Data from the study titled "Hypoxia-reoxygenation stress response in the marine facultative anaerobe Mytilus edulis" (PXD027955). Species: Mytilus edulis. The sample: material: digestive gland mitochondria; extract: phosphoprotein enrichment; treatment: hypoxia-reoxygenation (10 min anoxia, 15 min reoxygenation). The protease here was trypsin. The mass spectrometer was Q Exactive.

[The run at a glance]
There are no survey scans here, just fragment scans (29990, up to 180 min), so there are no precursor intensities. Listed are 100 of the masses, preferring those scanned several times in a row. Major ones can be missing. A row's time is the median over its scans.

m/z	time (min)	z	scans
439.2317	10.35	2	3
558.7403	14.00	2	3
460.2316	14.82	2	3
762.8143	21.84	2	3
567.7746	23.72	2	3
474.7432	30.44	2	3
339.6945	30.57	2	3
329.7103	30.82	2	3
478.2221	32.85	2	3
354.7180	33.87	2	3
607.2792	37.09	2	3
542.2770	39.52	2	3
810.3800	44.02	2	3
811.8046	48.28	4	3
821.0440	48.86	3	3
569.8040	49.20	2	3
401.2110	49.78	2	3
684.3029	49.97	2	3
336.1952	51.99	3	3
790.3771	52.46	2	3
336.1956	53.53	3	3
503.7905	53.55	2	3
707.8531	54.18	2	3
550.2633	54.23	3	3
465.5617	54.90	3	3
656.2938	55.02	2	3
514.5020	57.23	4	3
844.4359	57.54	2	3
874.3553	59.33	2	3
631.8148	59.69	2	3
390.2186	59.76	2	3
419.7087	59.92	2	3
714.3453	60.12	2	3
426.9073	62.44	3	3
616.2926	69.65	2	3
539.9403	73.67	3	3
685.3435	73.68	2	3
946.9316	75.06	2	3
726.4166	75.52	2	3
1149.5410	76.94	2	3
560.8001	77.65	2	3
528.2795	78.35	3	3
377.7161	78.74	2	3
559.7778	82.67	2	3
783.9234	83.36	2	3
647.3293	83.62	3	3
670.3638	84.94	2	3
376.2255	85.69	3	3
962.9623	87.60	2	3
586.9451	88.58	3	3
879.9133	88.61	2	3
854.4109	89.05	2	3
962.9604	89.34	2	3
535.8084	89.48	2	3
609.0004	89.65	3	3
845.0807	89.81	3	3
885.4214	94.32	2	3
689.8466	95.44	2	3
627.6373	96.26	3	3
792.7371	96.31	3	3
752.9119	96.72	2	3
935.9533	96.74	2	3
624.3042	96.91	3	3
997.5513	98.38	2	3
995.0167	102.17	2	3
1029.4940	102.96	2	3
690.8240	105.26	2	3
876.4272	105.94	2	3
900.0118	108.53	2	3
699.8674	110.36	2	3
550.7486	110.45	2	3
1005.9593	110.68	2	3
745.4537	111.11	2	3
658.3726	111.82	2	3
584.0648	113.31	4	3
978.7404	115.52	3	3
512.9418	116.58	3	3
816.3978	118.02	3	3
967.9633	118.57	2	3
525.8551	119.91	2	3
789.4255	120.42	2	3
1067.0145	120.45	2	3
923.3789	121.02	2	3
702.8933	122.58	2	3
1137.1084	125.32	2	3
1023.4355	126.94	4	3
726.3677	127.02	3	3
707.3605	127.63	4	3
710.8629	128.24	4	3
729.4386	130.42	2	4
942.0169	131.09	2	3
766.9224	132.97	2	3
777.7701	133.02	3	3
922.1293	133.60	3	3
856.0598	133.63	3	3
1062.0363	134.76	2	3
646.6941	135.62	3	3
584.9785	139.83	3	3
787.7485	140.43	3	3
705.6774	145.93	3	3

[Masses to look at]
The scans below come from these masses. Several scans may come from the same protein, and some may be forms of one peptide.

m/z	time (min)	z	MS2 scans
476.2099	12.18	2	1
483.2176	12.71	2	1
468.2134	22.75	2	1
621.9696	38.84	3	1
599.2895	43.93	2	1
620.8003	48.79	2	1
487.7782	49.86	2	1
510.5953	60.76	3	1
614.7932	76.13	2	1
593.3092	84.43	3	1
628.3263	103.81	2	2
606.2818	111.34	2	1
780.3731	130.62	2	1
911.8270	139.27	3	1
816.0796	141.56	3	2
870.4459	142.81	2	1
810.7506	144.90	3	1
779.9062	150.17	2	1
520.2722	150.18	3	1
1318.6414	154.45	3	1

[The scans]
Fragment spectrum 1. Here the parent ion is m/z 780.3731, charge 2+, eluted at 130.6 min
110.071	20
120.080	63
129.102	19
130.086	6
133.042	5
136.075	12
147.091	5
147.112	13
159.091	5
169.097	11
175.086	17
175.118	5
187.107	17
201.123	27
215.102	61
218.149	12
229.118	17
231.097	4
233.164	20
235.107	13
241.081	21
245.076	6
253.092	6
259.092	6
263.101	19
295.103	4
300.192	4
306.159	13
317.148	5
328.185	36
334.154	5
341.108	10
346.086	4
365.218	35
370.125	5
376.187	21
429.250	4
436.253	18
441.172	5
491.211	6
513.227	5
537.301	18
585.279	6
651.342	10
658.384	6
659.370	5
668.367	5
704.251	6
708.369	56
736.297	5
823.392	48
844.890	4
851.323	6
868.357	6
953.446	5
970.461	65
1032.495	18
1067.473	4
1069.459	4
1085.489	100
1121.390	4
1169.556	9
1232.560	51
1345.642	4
Fragment matches:
  1085.49 y10
  970.46 y9
  120.08 imm. F
  215.10 b2
  708.37 y7
  1232.56 y11
  823.39 y8
  328.19 b3
  365.22 y3
  201.12 y2-NH3
  376.19 int(DLF)
  129.10 y1-H2O
  263.10 int(FD)
  537.30 y5
  436.25 y4
  229.12 int(DL)
  187.11 a2
  235.11 int(FD-CO)
  147.11 y1
  218.15 y2
  651.34 y6
  491.21 int(DLFD)
  130.09 y1-NH3
  1345.64 y12
  300.19 a3
  1067.47 y10-H2O
Peptide: VDLFDFDGNTAFAK 99%

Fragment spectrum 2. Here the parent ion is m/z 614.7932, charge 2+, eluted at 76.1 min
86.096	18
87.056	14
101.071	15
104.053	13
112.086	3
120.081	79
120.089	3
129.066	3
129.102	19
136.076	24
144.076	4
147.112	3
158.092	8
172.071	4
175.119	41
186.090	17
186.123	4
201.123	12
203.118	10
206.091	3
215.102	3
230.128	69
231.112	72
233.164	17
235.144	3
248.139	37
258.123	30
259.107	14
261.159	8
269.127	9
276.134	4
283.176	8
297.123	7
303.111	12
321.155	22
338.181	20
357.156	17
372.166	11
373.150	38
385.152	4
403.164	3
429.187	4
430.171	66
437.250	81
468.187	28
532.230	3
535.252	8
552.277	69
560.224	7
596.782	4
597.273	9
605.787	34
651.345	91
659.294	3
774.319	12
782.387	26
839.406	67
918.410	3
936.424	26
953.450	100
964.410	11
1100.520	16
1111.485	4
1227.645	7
Fragment matches:
  953.45 y8
  651.35 y5
  437.25 y3
  120.08 imm. F
  552.28 y4
  839.41 y7
  430.17 b4-NH3
  175.12 y1
  373.15 b3-NH3
  248.14 a2
  605.79 p-H2O^2
  258.12 b2-H2O
  782.39 y6
  936.42 y8-NH3
  136.08 imm. Y
  321.16 y2-NH3
  338.18 y2
  1100.52 y9
  101.07 a1
  259.11 b2-NH3
  87.06 imm. N
  104.05 imm. M
  303.11 int(NGM)
  774.32 b7-H2O
  372.17 b3-H2O
  535.25 y4-NH3
  158.09 y1-NH3
  560.22 b5-H2O
  276.13 b2
  144.08 int(NG-CO)
  429.19 b4-H2O
  172.07 int(NG)
  215.10 int(VD)
  403.16 int(GMVD)
  659.29 b6-H2O
  112.09 imm. R-NH3
Peptide: QFNGMVDVYR 99%

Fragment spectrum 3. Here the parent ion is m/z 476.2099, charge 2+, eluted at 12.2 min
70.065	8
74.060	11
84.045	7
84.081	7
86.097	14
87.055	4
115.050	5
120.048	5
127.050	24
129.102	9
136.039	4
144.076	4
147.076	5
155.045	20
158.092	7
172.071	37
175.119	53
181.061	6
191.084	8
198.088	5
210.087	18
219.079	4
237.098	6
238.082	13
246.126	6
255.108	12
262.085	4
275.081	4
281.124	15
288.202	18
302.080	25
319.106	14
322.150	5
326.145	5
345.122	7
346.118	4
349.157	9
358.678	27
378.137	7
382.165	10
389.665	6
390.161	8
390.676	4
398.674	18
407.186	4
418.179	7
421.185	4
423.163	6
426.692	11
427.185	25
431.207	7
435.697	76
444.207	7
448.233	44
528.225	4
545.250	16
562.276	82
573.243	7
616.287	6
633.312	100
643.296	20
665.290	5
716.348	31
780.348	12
Fragment matches:
  633.31 y5
  562.28 y4
  175.12 y1
  448.23 y3
  172.07 b2
  716.35 y6-CH4SO
  358.68 y6-CH4SO^2
  302.08 b3-NH3
  155.05 b2-NH3
  288.20 y2
  545.25 y4-NH3
  86.10 imm. L/I
  319.11 b3
  255.11 b3-CH4SO
  780.35 y6
  382.17 y6-NH3^2
  191.08 int(M[Oxidation]A-CO)
  431.21 y3-NH3
  444.21 p-CH4SO^2
  158.09 y1-NH3
  616.29 y5-NH3
  326.15 b4-CH4SO
  346.12 int(ANC[Carbamidomethyl])
  390.68 y6^2
  219.08 int(M[Oxidation]A)
  87.06 imm. N
  262.09 int(NM[Oxidation])
  144.08 a2
  275.08 int(NC[Carbamidomethyl])
Peptide: GNM[Oxidation]ANC[Carbamidomethyl]IR 99%

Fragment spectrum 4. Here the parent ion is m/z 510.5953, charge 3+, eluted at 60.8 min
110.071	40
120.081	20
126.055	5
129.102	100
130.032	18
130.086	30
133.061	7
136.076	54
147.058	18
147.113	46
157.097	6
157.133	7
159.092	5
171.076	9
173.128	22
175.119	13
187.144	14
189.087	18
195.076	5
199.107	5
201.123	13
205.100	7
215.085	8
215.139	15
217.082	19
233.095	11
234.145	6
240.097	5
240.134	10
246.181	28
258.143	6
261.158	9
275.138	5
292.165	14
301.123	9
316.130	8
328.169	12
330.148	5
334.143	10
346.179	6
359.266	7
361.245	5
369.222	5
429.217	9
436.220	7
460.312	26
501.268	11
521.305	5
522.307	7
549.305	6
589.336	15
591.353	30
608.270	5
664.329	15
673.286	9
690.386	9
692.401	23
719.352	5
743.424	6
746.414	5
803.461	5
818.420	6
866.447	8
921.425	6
Fragment matches:
  129.10 y1-H2O
  136.08 imm. Y
  147.11 y1
  591.35 y5
  130.09 y1-NH3
  246.18 y2
  460.31 y4
  692.40 y6
  664.33 b6
  292.17 b2
  328.17 int(MTI-H2O)
  334.14 int(TMT)
  240.13 int(GSI-H2O)
  866.45 y7
  316.13 int(TMT-H2O)
  436.22 b4
  359.27 y3
  258.14 int(GSI)
  346.18 int(MTI)
  549.31 b5
  521.31 a5
  275.14 b2-NH3
Peptide: YKGSIDC[Propionamide]TMTIVK 90%

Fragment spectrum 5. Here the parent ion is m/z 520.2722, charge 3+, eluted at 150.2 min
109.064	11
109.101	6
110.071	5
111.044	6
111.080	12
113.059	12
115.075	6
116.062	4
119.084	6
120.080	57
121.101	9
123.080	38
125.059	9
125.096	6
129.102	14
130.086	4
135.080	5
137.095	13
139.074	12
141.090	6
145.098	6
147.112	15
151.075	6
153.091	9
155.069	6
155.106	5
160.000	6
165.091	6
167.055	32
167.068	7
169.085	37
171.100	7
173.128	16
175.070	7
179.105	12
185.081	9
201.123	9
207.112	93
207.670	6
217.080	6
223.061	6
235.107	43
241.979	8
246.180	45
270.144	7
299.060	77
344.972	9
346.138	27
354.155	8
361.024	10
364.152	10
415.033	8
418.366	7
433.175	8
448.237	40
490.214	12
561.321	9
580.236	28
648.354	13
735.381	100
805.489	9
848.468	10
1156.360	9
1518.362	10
Fragment matches:
  735.38 y7
  207.11 a2
  120.08 imm. F
  246.18 y2
  235.11 b2
  448.24 y4
  580.24 b5-H2O
  173.13 int(IS-CO)
  147.11 y1
  129.10 y1-H2O
  648.35 y6
  848.47 y8
  561.32 y5
  201.12 int(IS)
  175.07 int(SS)
  217.08 int(SE)
  130.09 y1-NH3
Peptide: SFFSEIISSISDVK 99%

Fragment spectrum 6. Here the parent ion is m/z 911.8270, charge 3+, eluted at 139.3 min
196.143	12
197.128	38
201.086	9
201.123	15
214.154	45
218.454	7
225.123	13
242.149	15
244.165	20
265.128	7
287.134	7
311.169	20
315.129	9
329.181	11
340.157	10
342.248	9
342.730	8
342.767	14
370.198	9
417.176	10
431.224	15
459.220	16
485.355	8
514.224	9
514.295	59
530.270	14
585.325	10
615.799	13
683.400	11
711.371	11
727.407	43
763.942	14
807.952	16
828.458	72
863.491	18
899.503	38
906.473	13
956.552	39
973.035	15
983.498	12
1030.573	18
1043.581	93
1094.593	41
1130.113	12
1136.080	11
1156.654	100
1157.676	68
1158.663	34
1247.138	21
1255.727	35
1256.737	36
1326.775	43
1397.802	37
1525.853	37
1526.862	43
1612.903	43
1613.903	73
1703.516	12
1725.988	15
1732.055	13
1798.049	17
Fragment matches:
  1156.65 y11
  1043.58 y10
  1613.90 y17 M+1
  828.46 y8
  514.30 y4
  214.15 a2
  727.41 y7
  1326.78 y13
  1526.86 y16 M+1
  1612.90 y17
  956.55 y9
  1397.80 y14
  1525.85 y16
  1256.74 y12 M+1
  1255.73 y12
  311.17 b3-H2O
  863.49 y18^2
  459.22 b4-NH3
  242.15 b2
  201.12 int(LS)
  1725.99 y18
  530.27 b5-NH3
  225.12 b2-NH3
  329.18 b3
  585.33 y5
  315.13 int(AEN)
  201.09 int(AE)
  287.13 y2-NH3
Peptide: QLSFAENFALSGAAAVISKTAAAPIER 98%

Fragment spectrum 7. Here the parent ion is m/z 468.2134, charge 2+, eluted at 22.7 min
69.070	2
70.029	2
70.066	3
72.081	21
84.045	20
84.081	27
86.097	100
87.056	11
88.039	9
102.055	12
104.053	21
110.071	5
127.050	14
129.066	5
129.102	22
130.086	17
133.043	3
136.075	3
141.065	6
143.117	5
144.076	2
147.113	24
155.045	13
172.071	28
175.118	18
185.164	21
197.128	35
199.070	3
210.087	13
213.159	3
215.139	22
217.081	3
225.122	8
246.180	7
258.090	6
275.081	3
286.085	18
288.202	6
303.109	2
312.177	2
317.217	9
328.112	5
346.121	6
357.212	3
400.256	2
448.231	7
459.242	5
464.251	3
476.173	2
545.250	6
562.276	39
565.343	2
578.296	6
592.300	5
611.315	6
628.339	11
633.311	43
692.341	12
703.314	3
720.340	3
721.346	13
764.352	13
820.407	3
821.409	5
Against scan 3, the neutral mass is about 15.99 Da lighter. Shared peaks include scan 3's b2, y1, y2, y3, y4 and y5. Shifted by that mass: that scan's b3 to 303.11, y6 to 764.35.
Fragment matches:
  86.10 imm. L/I
  633.31 y5
  562.28 y4
  172.07 b2
  104.05 imm. M
  286.09 b3-NH3
  175.12 y1
  764.35 y6
  155.05 b2-NH3
  87.06 imm. N
  448.23 y3
  288.20 y2
  545.25 y4-NH3
  133.04 imm. C(cam)
  275.08 int(NC[Carbamidomethyl])
  144.08 a2
  303.11 b3
Peptide: GNMANC[Carbamidomethyl]IR 99%

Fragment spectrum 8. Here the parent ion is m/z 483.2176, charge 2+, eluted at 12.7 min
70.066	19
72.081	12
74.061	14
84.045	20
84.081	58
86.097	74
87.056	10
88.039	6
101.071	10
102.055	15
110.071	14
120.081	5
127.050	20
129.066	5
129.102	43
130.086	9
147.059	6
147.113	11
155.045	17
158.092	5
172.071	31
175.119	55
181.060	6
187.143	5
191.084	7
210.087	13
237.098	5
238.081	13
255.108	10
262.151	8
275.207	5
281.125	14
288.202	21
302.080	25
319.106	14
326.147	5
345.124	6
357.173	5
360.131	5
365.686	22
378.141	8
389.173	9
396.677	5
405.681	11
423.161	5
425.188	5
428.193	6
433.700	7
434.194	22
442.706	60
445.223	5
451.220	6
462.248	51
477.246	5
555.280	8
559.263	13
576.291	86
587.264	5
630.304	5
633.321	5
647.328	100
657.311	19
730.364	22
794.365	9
Against scan 3, the neutral mass is about 14.02 Da heavier. Shared peaks include that scan's b2, b3, y1 and y2. Moved by the same mass: that scan's y3 to 462.25, y4 to 576.29, y5 to 647.33, y6 to 794.37.
Fragment matches:
  647.33 y5
  576.29 y4
  86.10 imm. L/I
  175.12 y1
  462.25 y3
  172.07 b2
  302.08 b3-NH3
  730.36 y6-CH4SO
  288.20 y2
  155.05 b2-NH3
  319.11 b3
  559.26 y4-NH3
  255.11 b3-CH4SO
  87.06 imm. N
  794.37 y6
  389.17 y6-NH3^2
  451.22 p-CH4SO^2
  158.09 y1-NH3
  360.13 int(ANC[Propionamide])
  445.22 y3-NH3
  326.15 b4-CH4SO
  630.30 y5-NH3
Peptide: GNM[Oxidation]ANC[Propionamide]IR 90%

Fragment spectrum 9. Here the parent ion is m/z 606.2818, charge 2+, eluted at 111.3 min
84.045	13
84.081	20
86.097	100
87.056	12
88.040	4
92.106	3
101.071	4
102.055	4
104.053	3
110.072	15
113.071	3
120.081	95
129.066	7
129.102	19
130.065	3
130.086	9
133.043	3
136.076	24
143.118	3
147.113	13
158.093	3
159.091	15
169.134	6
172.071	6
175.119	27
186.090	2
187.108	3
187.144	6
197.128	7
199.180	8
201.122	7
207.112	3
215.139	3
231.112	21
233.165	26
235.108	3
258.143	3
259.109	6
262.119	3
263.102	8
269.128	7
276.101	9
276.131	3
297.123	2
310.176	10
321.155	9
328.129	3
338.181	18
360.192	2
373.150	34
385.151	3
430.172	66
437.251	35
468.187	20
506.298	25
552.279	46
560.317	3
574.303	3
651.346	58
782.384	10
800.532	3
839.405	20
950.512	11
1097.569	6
Compared with scan 2, the neutral mass is about 17.02 Da lighter. Recurring here: scan 2's y1, y2, y3, y4, y5, y6 and y7. Shifted by that mass: that scan's b2 to 259.11.
Fragment matches:
  120.08 imm. F
  430.17 b4
  651.35 y5
  552.28 y4
  437.25 y3
  373.15 b3
  175.12 y1
  136.08 imm. Y
  231.11 a2
  839.41 y7
  338.18 y2
  84.05 a1
  87.06 imm. N
  782.38 y6
  321.16 y2-NH3
  259.11 b2
  172.07 int(NG)
  101.07 imm. Q
  88.04 imm. D
  104.05 imm. M
  158.09 y1-NH3
  262.12 int(FN)
Peptide: [Gln->pyro-Glu]-QFNGMVDVYR 99%

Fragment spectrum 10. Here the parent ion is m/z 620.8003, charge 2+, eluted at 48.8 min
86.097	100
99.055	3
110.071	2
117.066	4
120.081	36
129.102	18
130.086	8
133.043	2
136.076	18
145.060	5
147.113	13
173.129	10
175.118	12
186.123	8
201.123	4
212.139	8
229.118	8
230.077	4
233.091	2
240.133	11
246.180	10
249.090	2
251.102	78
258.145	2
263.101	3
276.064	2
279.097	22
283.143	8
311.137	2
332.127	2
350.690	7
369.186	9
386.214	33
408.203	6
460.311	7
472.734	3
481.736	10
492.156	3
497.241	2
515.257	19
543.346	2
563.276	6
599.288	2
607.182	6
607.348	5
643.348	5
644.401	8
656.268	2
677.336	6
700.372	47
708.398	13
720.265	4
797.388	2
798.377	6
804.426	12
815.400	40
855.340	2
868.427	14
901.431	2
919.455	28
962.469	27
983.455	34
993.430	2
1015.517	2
Relative to scan 4, the neutral mass is about 289.18 Da lighter. Shared peaks include scan 4's y1, y2 and y4.
Fragment matches:
  86.10 imm. L/I
  983.46 y8
  919.46 y8-CH4SO
  129.10 y1-H2O
  868.43 y7
  147.11 y1
  708.40 y6
  804.43 y7-CH4SO
  240.13 b3-H2O
  246.18 y2
  644.40 y6-CH4SO
  130.09 y1-NH3
  460.31 y4
  145.06 b2
  607.35 y5
  117.07 a2
  133.04 imm. C(cam)
  258.15 b3
  543.35 y5-CH4SO
Peptide: GSIDC[Carbamidomethyl]TM[Oxidation]TIVK 99%

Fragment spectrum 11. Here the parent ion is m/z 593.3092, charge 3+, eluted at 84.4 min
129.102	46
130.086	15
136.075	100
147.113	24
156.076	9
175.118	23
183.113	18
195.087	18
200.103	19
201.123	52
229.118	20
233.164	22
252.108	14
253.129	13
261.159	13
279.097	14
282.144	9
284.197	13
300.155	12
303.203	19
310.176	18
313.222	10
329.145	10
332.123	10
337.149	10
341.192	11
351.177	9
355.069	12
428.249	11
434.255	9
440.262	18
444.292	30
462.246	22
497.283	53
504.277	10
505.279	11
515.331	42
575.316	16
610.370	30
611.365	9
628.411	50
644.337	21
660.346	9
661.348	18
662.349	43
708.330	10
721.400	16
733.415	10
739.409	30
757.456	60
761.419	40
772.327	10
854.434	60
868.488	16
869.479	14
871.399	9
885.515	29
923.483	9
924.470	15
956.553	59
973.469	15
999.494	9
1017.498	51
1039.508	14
Fragment matches:
  136.08 imm. Y
  854.43 y8
  497.28 y5
  1017.50 y9
  129.10 y1-H2O
  662.35 b6
  761.42 b7
  739.41 y7
  610.37 y6
  147.11 y1
  644.34 b6-H2O
  303.20 y3
  183.11 b2-NH3
  195.09 int(GH)
  440.26 y4
  721.40 y7-H2O
  575.32 b5
  130.09 y1-NH3
  252.11 int(GHG)
  279.10 int(YD)
  1039.51 b9
  428.25 b4
  313.22 b3
  351.18 int(GHGV)
  999.49 y9-H2O
Peptide: KAIDFSVYDEIGHGVK 99%
Apparently also in the isolation window: EVAQELAGVIR (2+, m/z 592.84): y1 175.12, b2 229.12, b3 300.16, y4 444.29, y5 515.33, y6 628.41, y7 757.46, y8 885.52, y9 956.55

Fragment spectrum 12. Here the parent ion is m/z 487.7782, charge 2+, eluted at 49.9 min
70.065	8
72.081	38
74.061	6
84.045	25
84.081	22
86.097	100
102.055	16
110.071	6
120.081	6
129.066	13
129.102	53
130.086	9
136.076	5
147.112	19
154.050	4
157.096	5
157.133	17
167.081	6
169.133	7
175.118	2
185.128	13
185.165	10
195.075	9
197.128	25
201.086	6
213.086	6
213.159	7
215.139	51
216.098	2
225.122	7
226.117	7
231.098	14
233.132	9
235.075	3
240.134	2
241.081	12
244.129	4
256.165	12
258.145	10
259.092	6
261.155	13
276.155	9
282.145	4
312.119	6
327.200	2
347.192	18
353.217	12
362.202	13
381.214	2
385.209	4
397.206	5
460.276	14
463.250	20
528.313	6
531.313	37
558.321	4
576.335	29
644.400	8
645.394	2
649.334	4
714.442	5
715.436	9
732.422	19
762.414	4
Fragment matches:
  86.10 imm. L/I
  129.10 y1-H2O
  215.14 a2
  72.08 imm. V
  576.34 y5
  84.05 imm. E-H2O
  84.08 imm. K-NH3
  463.25 y4
  147.11 y1
  732.42 y7
  102.06 a1
  362.20 y3
  261.16 y2
  185.17 int(VL-CO)
  130.09 y1-NH3
  213.16 int(VL)
  225.12 b2-H2O
  74.06 imm. T
  157.10 int(GV)
  244.13 y2-NH3
  282.15 b3-H2O
  558.32 y5-H2O
  381.21 b4-H2O
  216.10 int(TN)
Peptide: EIGVLTTNK 99%
Apparently also in the isolation window: EEAIALAEK (2+, m/z 487.26): b2 259.09, y2 276.16, y3 347.19, y4 460.28, y5 531.31, y6 644.40, y7 715.44

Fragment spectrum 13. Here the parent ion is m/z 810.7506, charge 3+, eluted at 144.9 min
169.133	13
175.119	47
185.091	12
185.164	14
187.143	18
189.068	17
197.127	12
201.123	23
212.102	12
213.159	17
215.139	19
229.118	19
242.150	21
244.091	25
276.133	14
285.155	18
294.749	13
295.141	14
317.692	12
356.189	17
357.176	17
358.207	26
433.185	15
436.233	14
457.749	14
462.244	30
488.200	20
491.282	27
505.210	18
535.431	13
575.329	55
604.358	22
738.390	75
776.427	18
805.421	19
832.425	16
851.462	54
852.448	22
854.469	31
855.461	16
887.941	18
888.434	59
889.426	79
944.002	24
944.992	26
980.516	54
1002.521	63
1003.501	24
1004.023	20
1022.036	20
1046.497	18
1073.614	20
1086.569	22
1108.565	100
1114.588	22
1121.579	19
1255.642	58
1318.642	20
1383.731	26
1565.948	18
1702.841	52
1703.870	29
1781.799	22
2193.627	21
Fragment matches:
  1108.57 y8
  738.39 y5
  1255.64 y9
  575.33 y4
  980.52 y7
  851.46 y6
  1702.84 y13
  175.12 y1
  462.24 y3
  491.28 int(LYIT)
  1383.73 y10
  944.00 y15^2
  242.15 int(LAG)
  1022.04 y17^2
  1121.58 y20^2
  285.16 int(GAGV)
  189.07 b2
  276.13 int(AGF)
Peptide: GMAGAGVLAGFDKFQELYITWR 99%

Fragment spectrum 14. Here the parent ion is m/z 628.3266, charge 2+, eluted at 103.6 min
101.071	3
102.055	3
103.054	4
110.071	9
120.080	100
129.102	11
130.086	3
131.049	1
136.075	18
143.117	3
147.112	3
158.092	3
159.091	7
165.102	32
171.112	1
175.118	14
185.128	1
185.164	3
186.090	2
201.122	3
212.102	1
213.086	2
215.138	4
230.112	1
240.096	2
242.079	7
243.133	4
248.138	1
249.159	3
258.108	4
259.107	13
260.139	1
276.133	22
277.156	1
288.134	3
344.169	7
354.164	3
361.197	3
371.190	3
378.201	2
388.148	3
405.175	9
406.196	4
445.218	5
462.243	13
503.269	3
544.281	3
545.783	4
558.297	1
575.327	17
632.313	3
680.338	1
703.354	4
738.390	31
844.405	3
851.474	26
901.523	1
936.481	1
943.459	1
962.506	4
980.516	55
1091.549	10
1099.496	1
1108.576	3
Relative to scan 13, the neutral mass is about 1174.59 Da lighter. The peaks in common include that scan's y1, y3, y4, y5, y6, y7 and y8.
Fragment matches:
  120.08 imm. F
  980.52 y7
  738.39 y5
  851.47 y6
  276.13 b2
  136.08 imm. Y
  575.33 y4
  175.12 y1
  462.24 y3
  259.11 b2-NH3
  1091.55 y8-NH3
  405.18 b3
  159.09 imm. W
  344.17 y2-NH3
  445.22 y3-NH3
  243.13 int(EL)
  545.78 y8-H2O^2
  962.51 y7-H2O
  406.20 int(ELY)
  215.14 int(IT)
  258.11 int(QE)
  361.20 y2
  288.13 int(TW)
  158.09 y1-NH3
  102.06 imm. E
  388.15 b3-NH3
  101.07 imm. Q
  371.19 int(QEL)
  1108.58 y8
  378.20 int(YIT)
  240.10 int(QE-H2O)
  260.14 int(TW-CO)
  558.30 y4-NH3
  230.11 int(QE-CO)
  248.14 a2
Peptide: FQELYITWR 99%

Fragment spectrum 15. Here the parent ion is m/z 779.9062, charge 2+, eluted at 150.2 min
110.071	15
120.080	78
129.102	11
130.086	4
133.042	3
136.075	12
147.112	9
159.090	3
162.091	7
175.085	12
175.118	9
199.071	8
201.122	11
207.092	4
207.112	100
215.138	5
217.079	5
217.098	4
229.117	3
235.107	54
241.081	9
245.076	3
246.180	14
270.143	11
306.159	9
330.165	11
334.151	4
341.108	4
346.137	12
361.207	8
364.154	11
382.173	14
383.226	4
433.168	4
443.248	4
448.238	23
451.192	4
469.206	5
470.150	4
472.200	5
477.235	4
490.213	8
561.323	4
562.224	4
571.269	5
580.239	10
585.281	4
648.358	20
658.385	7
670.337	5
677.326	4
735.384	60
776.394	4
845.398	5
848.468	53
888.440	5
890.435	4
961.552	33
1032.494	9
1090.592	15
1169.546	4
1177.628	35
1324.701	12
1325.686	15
Same neutral mass as scan 5, in a different charge state and at about the same time. Recurring here: that scan's b2, y1, y2, y4, y5, y6, y7 and y8.
Fragment matches:
  207.11 a2
  120.08 imm. F
  735.38 y7
  235.11 b2
  848.47 y8
  1177.63 y11
  961.55 y9
  448.24 y4
  648.36 y6
  1090.59 y10
  382.17 b3
  246.18 y2
  1324.70 y12
  129.10 y1-H2O
  201.12 int(IS)
  330.17 int(SEI)
  580.24 b5-H2O
  147.11 y1
  199.07 int(SE-H2O)
  361.21 y3
  217.08 int(SE)
  469.21 b4
  561.32 y5
  451.19 b4-H2O
  217.10 b2-H2O
  477.24 int(FSEI)
  130.09 y1-NH3
  443.25 int(SEII)
Peptide: SFFSEIISSISDVK 99%

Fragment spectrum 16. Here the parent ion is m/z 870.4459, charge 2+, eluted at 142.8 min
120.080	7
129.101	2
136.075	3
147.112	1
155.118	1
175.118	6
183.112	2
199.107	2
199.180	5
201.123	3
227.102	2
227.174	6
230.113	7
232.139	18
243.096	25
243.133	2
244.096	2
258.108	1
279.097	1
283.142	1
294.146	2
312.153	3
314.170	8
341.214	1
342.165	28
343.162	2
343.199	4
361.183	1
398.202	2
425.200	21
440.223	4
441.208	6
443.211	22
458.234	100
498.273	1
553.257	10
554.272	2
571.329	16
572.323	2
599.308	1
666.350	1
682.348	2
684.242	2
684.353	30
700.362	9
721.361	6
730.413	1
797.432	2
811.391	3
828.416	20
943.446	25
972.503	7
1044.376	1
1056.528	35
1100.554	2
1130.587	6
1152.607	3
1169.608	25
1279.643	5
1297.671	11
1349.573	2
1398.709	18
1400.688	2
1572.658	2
Fragment matches:
  458.23 y4
  1056.53 y9
  684.35 b6
  342.17 b3
  1169.61 y10
  243.10 b2
  943.45 y8
  443.21 b4
  425.20 b4-H2O
  828.42 y7
  1398.71 y12
  232.14 y2
  1297.67 y11
  553.26 b5-H2O
  700.36 y6
  314.17 a3
  230.11 int(TQ)
  441.21 y4-NH3
  175.12 y1
  227.17 int(LL)
  199.18 int(LL-CO)
  440.22 y4-H2O
  343.20 int(TQL)
  811.39 y7-NH3
  201.12 int(VT)
  243.13 int(EI)
  797.43 b7
  227.10 int(PE)
  183.11 int(VT-H2O)
  199.11 int(PE-CO)
  682.35 y6-H2O
  666.35 b6-H2O
  258.11 int(QE)
  361.18 y3
Peptide: [Acetyl]-AEVTQLLDQEIPEGR 99%

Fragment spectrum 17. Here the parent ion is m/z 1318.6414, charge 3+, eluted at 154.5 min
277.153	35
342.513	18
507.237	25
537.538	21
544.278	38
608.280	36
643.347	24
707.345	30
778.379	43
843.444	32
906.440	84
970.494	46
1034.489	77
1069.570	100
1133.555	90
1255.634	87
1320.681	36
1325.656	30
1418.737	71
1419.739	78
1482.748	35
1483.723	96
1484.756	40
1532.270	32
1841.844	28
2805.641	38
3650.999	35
Fragment matches:
  1069.57 y10-CH4SO
  1133.56 y10
  906.44 y8
  1419.74 y13-CH4SO M+1
  1034.49 y9
  1418.74 y13-CH4SO
  970.49 y9-CH4SO
  778.38 y7
  544.28 y5-CH4SO
  608.28 y5
  1482.75 y13
  277.15 b2
  707.35 y6
  1325.66 b12
  507.24 y4
  643.35 y6-CH4SO
Peptide: YLVNENGDVLHAWGAWTSVDEIYSVVQQAVTNAM[Oxidation]R with an M+2 precursor 90%

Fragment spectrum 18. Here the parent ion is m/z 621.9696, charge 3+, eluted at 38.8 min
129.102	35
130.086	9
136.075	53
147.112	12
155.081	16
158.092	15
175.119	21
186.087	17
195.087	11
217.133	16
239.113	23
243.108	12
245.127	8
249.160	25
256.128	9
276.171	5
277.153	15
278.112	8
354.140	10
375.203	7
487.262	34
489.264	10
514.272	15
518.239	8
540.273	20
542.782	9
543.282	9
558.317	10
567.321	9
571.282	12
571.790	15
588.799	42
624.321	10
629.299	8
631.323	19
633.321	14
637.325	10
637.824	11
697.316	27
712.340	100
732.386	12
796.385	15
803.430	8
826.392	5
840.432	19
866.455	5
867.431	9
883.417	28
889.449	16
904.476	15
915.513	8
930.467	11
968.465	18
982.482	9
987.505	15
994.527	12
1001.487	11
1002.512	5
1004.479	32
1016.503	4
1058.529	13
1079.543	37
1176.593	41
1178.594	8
Fragment matches:
  136.08 imm. Y
  588.80 y11^2
  1176.59 y11
  1079.54 y10
  487.26 y4
  883.42 y8
  175.12 y1
  540.27 y10^2
  158.09 y1-NH3
  637.82 y12^2 M+1
  637.33 y12^2
  624.32 y5
  982.48 y9
  278.11 b2
  245.13 y2-NH3
  826.39 y7
Peptide: YNQQGPPPVGMAHPQSR 99%

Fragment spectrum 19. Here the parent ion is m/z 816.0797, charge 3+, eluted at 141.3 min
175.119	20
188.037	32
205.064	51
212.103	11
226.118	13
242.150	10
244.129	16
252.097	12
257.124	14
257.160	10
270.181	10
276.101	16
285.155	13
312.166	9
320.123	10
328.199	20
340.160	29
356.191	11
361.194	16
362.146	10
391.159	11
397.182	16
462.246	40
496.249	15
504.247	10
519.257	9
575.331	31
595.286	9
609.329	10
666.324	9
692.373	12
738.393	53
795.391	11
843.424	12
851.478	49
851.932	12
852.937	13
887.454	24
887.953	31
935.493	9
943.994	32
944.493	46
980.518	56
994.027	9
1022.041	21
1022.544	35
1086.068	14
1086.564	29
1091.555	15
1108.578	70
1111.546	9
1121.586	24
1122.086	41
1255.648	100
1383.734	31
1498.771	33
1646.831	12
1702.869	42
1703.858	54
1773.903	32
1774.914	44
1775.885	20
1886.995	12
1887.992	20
Compared with scan 13, this peptide measures about 15.99 Da heavier. Recurring here: scan 13's y7, y8, y9, y10, y13, y15^2, y17^2 and y20^2.
Fragment matches:
  1255.65 y9
  1108.58 y8
  980.52 y7
  1703.86 y13 M+1
  738.39 y5
  205.06 b2
  851.48 y6
  944.49 y15^2 M+1
  1774.91 y14 M+1
  1702.87 y13
  1122.09 y20^2 M+1
  462.25 y3
  1022.54 y17^2 M+1
  1498.77 y11
  1773.90 y14
  943.99 y15^2
  1383.73 y10
  887.95 y14^2 M+1
  575.33 y4
  1086.56 y19^2 M+1
  340.16 b5-CH4SO
  887.45 y14^2
  1121.59 y20^2
  1022.04 y17^2
  175.12 y1
  1887.99 y15 M+1
  276.10 b3
  244.13 int(DK)
  397.18 b6-CH4SO
  361.19 y2
  496.25 b7-CH4SO
  1091.56 y8-NH3
  257.12 int(AGAG)
  1086.07 y19^2
  285.16 int(GAGV)
  851.93 y13^2
  1887.00 y15
  692.37 y10^2
  843.42 y13-NH3^2
  391.16 int(AGFD)
  212.10 b3-CH4SO
  270.18 int(GVL)
  242.15 int(LAG)
  320.12 int(GFD)
  519.26 int(DKFQ)
Peptide: GM[Oxidation]AGAGVLAGFDKFQELYITWR 99%

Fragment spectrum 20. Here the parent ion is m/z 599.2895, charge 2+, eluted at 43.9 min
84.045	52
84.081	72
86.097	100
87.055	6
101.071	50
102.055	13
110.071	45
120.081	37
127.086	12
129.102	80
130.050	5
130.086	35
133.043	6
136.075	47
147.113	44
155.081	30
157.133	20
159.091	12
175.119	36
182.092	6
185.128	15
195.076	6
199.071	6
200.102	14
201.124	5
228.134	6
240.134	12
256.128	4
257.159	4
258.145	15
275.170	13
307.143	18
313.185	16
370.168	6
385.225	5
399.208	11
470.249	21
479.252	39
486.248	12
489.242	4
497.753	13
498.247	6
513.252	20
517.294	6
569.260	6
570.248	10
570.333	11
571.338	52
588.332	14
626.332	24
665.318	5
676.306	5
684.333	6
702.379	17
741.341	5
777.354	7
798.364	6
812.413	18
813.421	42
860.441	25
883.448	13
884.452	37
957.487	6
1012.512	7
Fragment matches:
  86.10 imm. L/I
  129.10 y1-H2O
  84.08 imm. K-NH3
  84.05 a1
  101.07 imm. Q
  147.11 y1
  479.25 y9^2
  130.09 y1-NH3
  860.44 y8
  470.25 y9-H2O^2
  702.38 y6
  258.15 y2-NH3
  588.33 y5
  275.17 y2
  102.06 imm. E
  570.25 int(PGTNAE)
  957.49 y9
  87.06 imm. N
  517.29 y4
  370.17 int(PGTN)
  256.13 int(PGT)
  257.16 y2-H2O
Peptide: [Gln->pyro-Glu]-QEPGTNAEIQK 99%
Apparently also in the isolation window: LAQAWLNSHR (2+, m/z 598.32): y1 175.12, b2 185.13, b3 313.19, y3 399.21, y4 513.25, y5 626.33, y6 812.41, y7 883.45, b8 884.45

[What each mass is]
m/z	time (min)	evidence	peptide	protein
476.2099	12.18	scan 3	GNM[Oxidation]ANC[Carbamidomethyl]IR	ADP/ATP translocase (A0A8S3TBB4)
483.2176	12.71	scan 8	GNM[Oxidation]ANC[Propionamide]IR	ADP/ATP translocase (A0A8S3TBB4)
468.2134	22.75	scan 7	GNMANC[Carbamidomethyl]IR	ADP/ATP translocase (A0A8S3TBB4)
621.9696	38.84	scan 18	YNQQGPPPVGMAHPQSR	ABI2 (A0A8S3TDQ9)
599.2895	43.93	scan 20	[Gln->pyro-Glu]-QEPGTNAEIQK	Glutathione peroxidase (A0A8S3UFQ4)
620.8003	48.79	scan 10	GSIDC[Carbamidomethyl]TM[Oxidation]TIVK	ADP/ATP translocase (A0A8S3TBB4)
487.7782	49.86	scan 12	EIGVLTTNK	ABI2 (A0A8S3TDQ9)
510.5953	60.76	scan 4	YKGSIDC[Propionamide]TMTIVK	ADP/ATP translocase (A0A8S3TBB4)
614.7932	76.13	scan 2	QFNGMVDVYR	ADP/ATP translocase (A0A8S3TBB4)
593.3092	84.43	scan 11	KAIDFSVYDEIGHGVK	ABI2 (A0A8S3TDQ9)
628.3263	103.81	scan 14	FQELYITWR	ADP/ATP translocase (A0A8S3TBB4)
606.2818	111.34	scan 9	[Gln->pyro-Glu]-QFNGMVDVYR	ADP/ATP translocase (A0A8S3TBB4)
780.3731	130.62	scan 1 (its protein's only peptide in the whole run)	VDLFDFDGNTAFAK	Fibrinogen C-terminal domain-containing protein (A0A8S3S3W1) (rests on one peptide)
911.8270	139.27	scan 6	QLSFAENFALSGAAAVISKTAAAPIER	ADP/ATP translocase (A0A8S3TBB4)
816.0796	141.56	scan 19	GM[Oxidation]AGAGVLAGFDKFQELYITWR	ADP/ATP translocase (A0A8S3TBB4)
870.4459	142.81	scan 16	[Acetyl]-AEVTQLLDQEIPEGR	ABI2 (A0A8S3TDQ9)
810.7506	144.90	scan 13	GMAGAGVLAGFDKFQELYITWR	ADP/ATP translocase (A0A8S3TBB4)
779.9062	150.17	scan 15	SFFSEIISSISDVK	Serine/threonine-protein phosphatase 2A 55 kDa regulatory subunit B (A0A8S3U191)
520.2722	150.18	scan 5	SFFSEIISSISDVK	Serine/threonine-protein phosphatase 2A 55 kDa regulatory subunit B (A0A8S3U191)
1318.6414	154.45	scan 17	YLVNENGDVLHAWGAWTSVDEIYSVVQQAVTNAM[Oxidation]R with an M+2 precursor	Glutathione peroxidase (A0A8S3UFQ4)

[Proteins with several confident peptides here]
- Scans 2, 3, 4, 6, 7, 8, 9, 10, 13, 14 and 19: 7 peptides of ADP/ATP translocase (MEDL_43957, A0A8S3TBB4). These scans cover residues 28-54, 97-104, 177-186, 271-283 and 301-322 of its 327 residues.
- Scans 11, 12, 16 and 18: 4 peptides of ABI2 (MEDL_44648, A0A8S3TDQ9). These scans cover residues 2-16, 108-116, 143-158 and 264-280 of its 433 residues.
- Scans 17 and 20: 2 peptides of Glutathione peroxidase (MEDL_57120, A0A8S3UFQ4). These scans cover residues 159-169 and 214-248 of its 254 residues.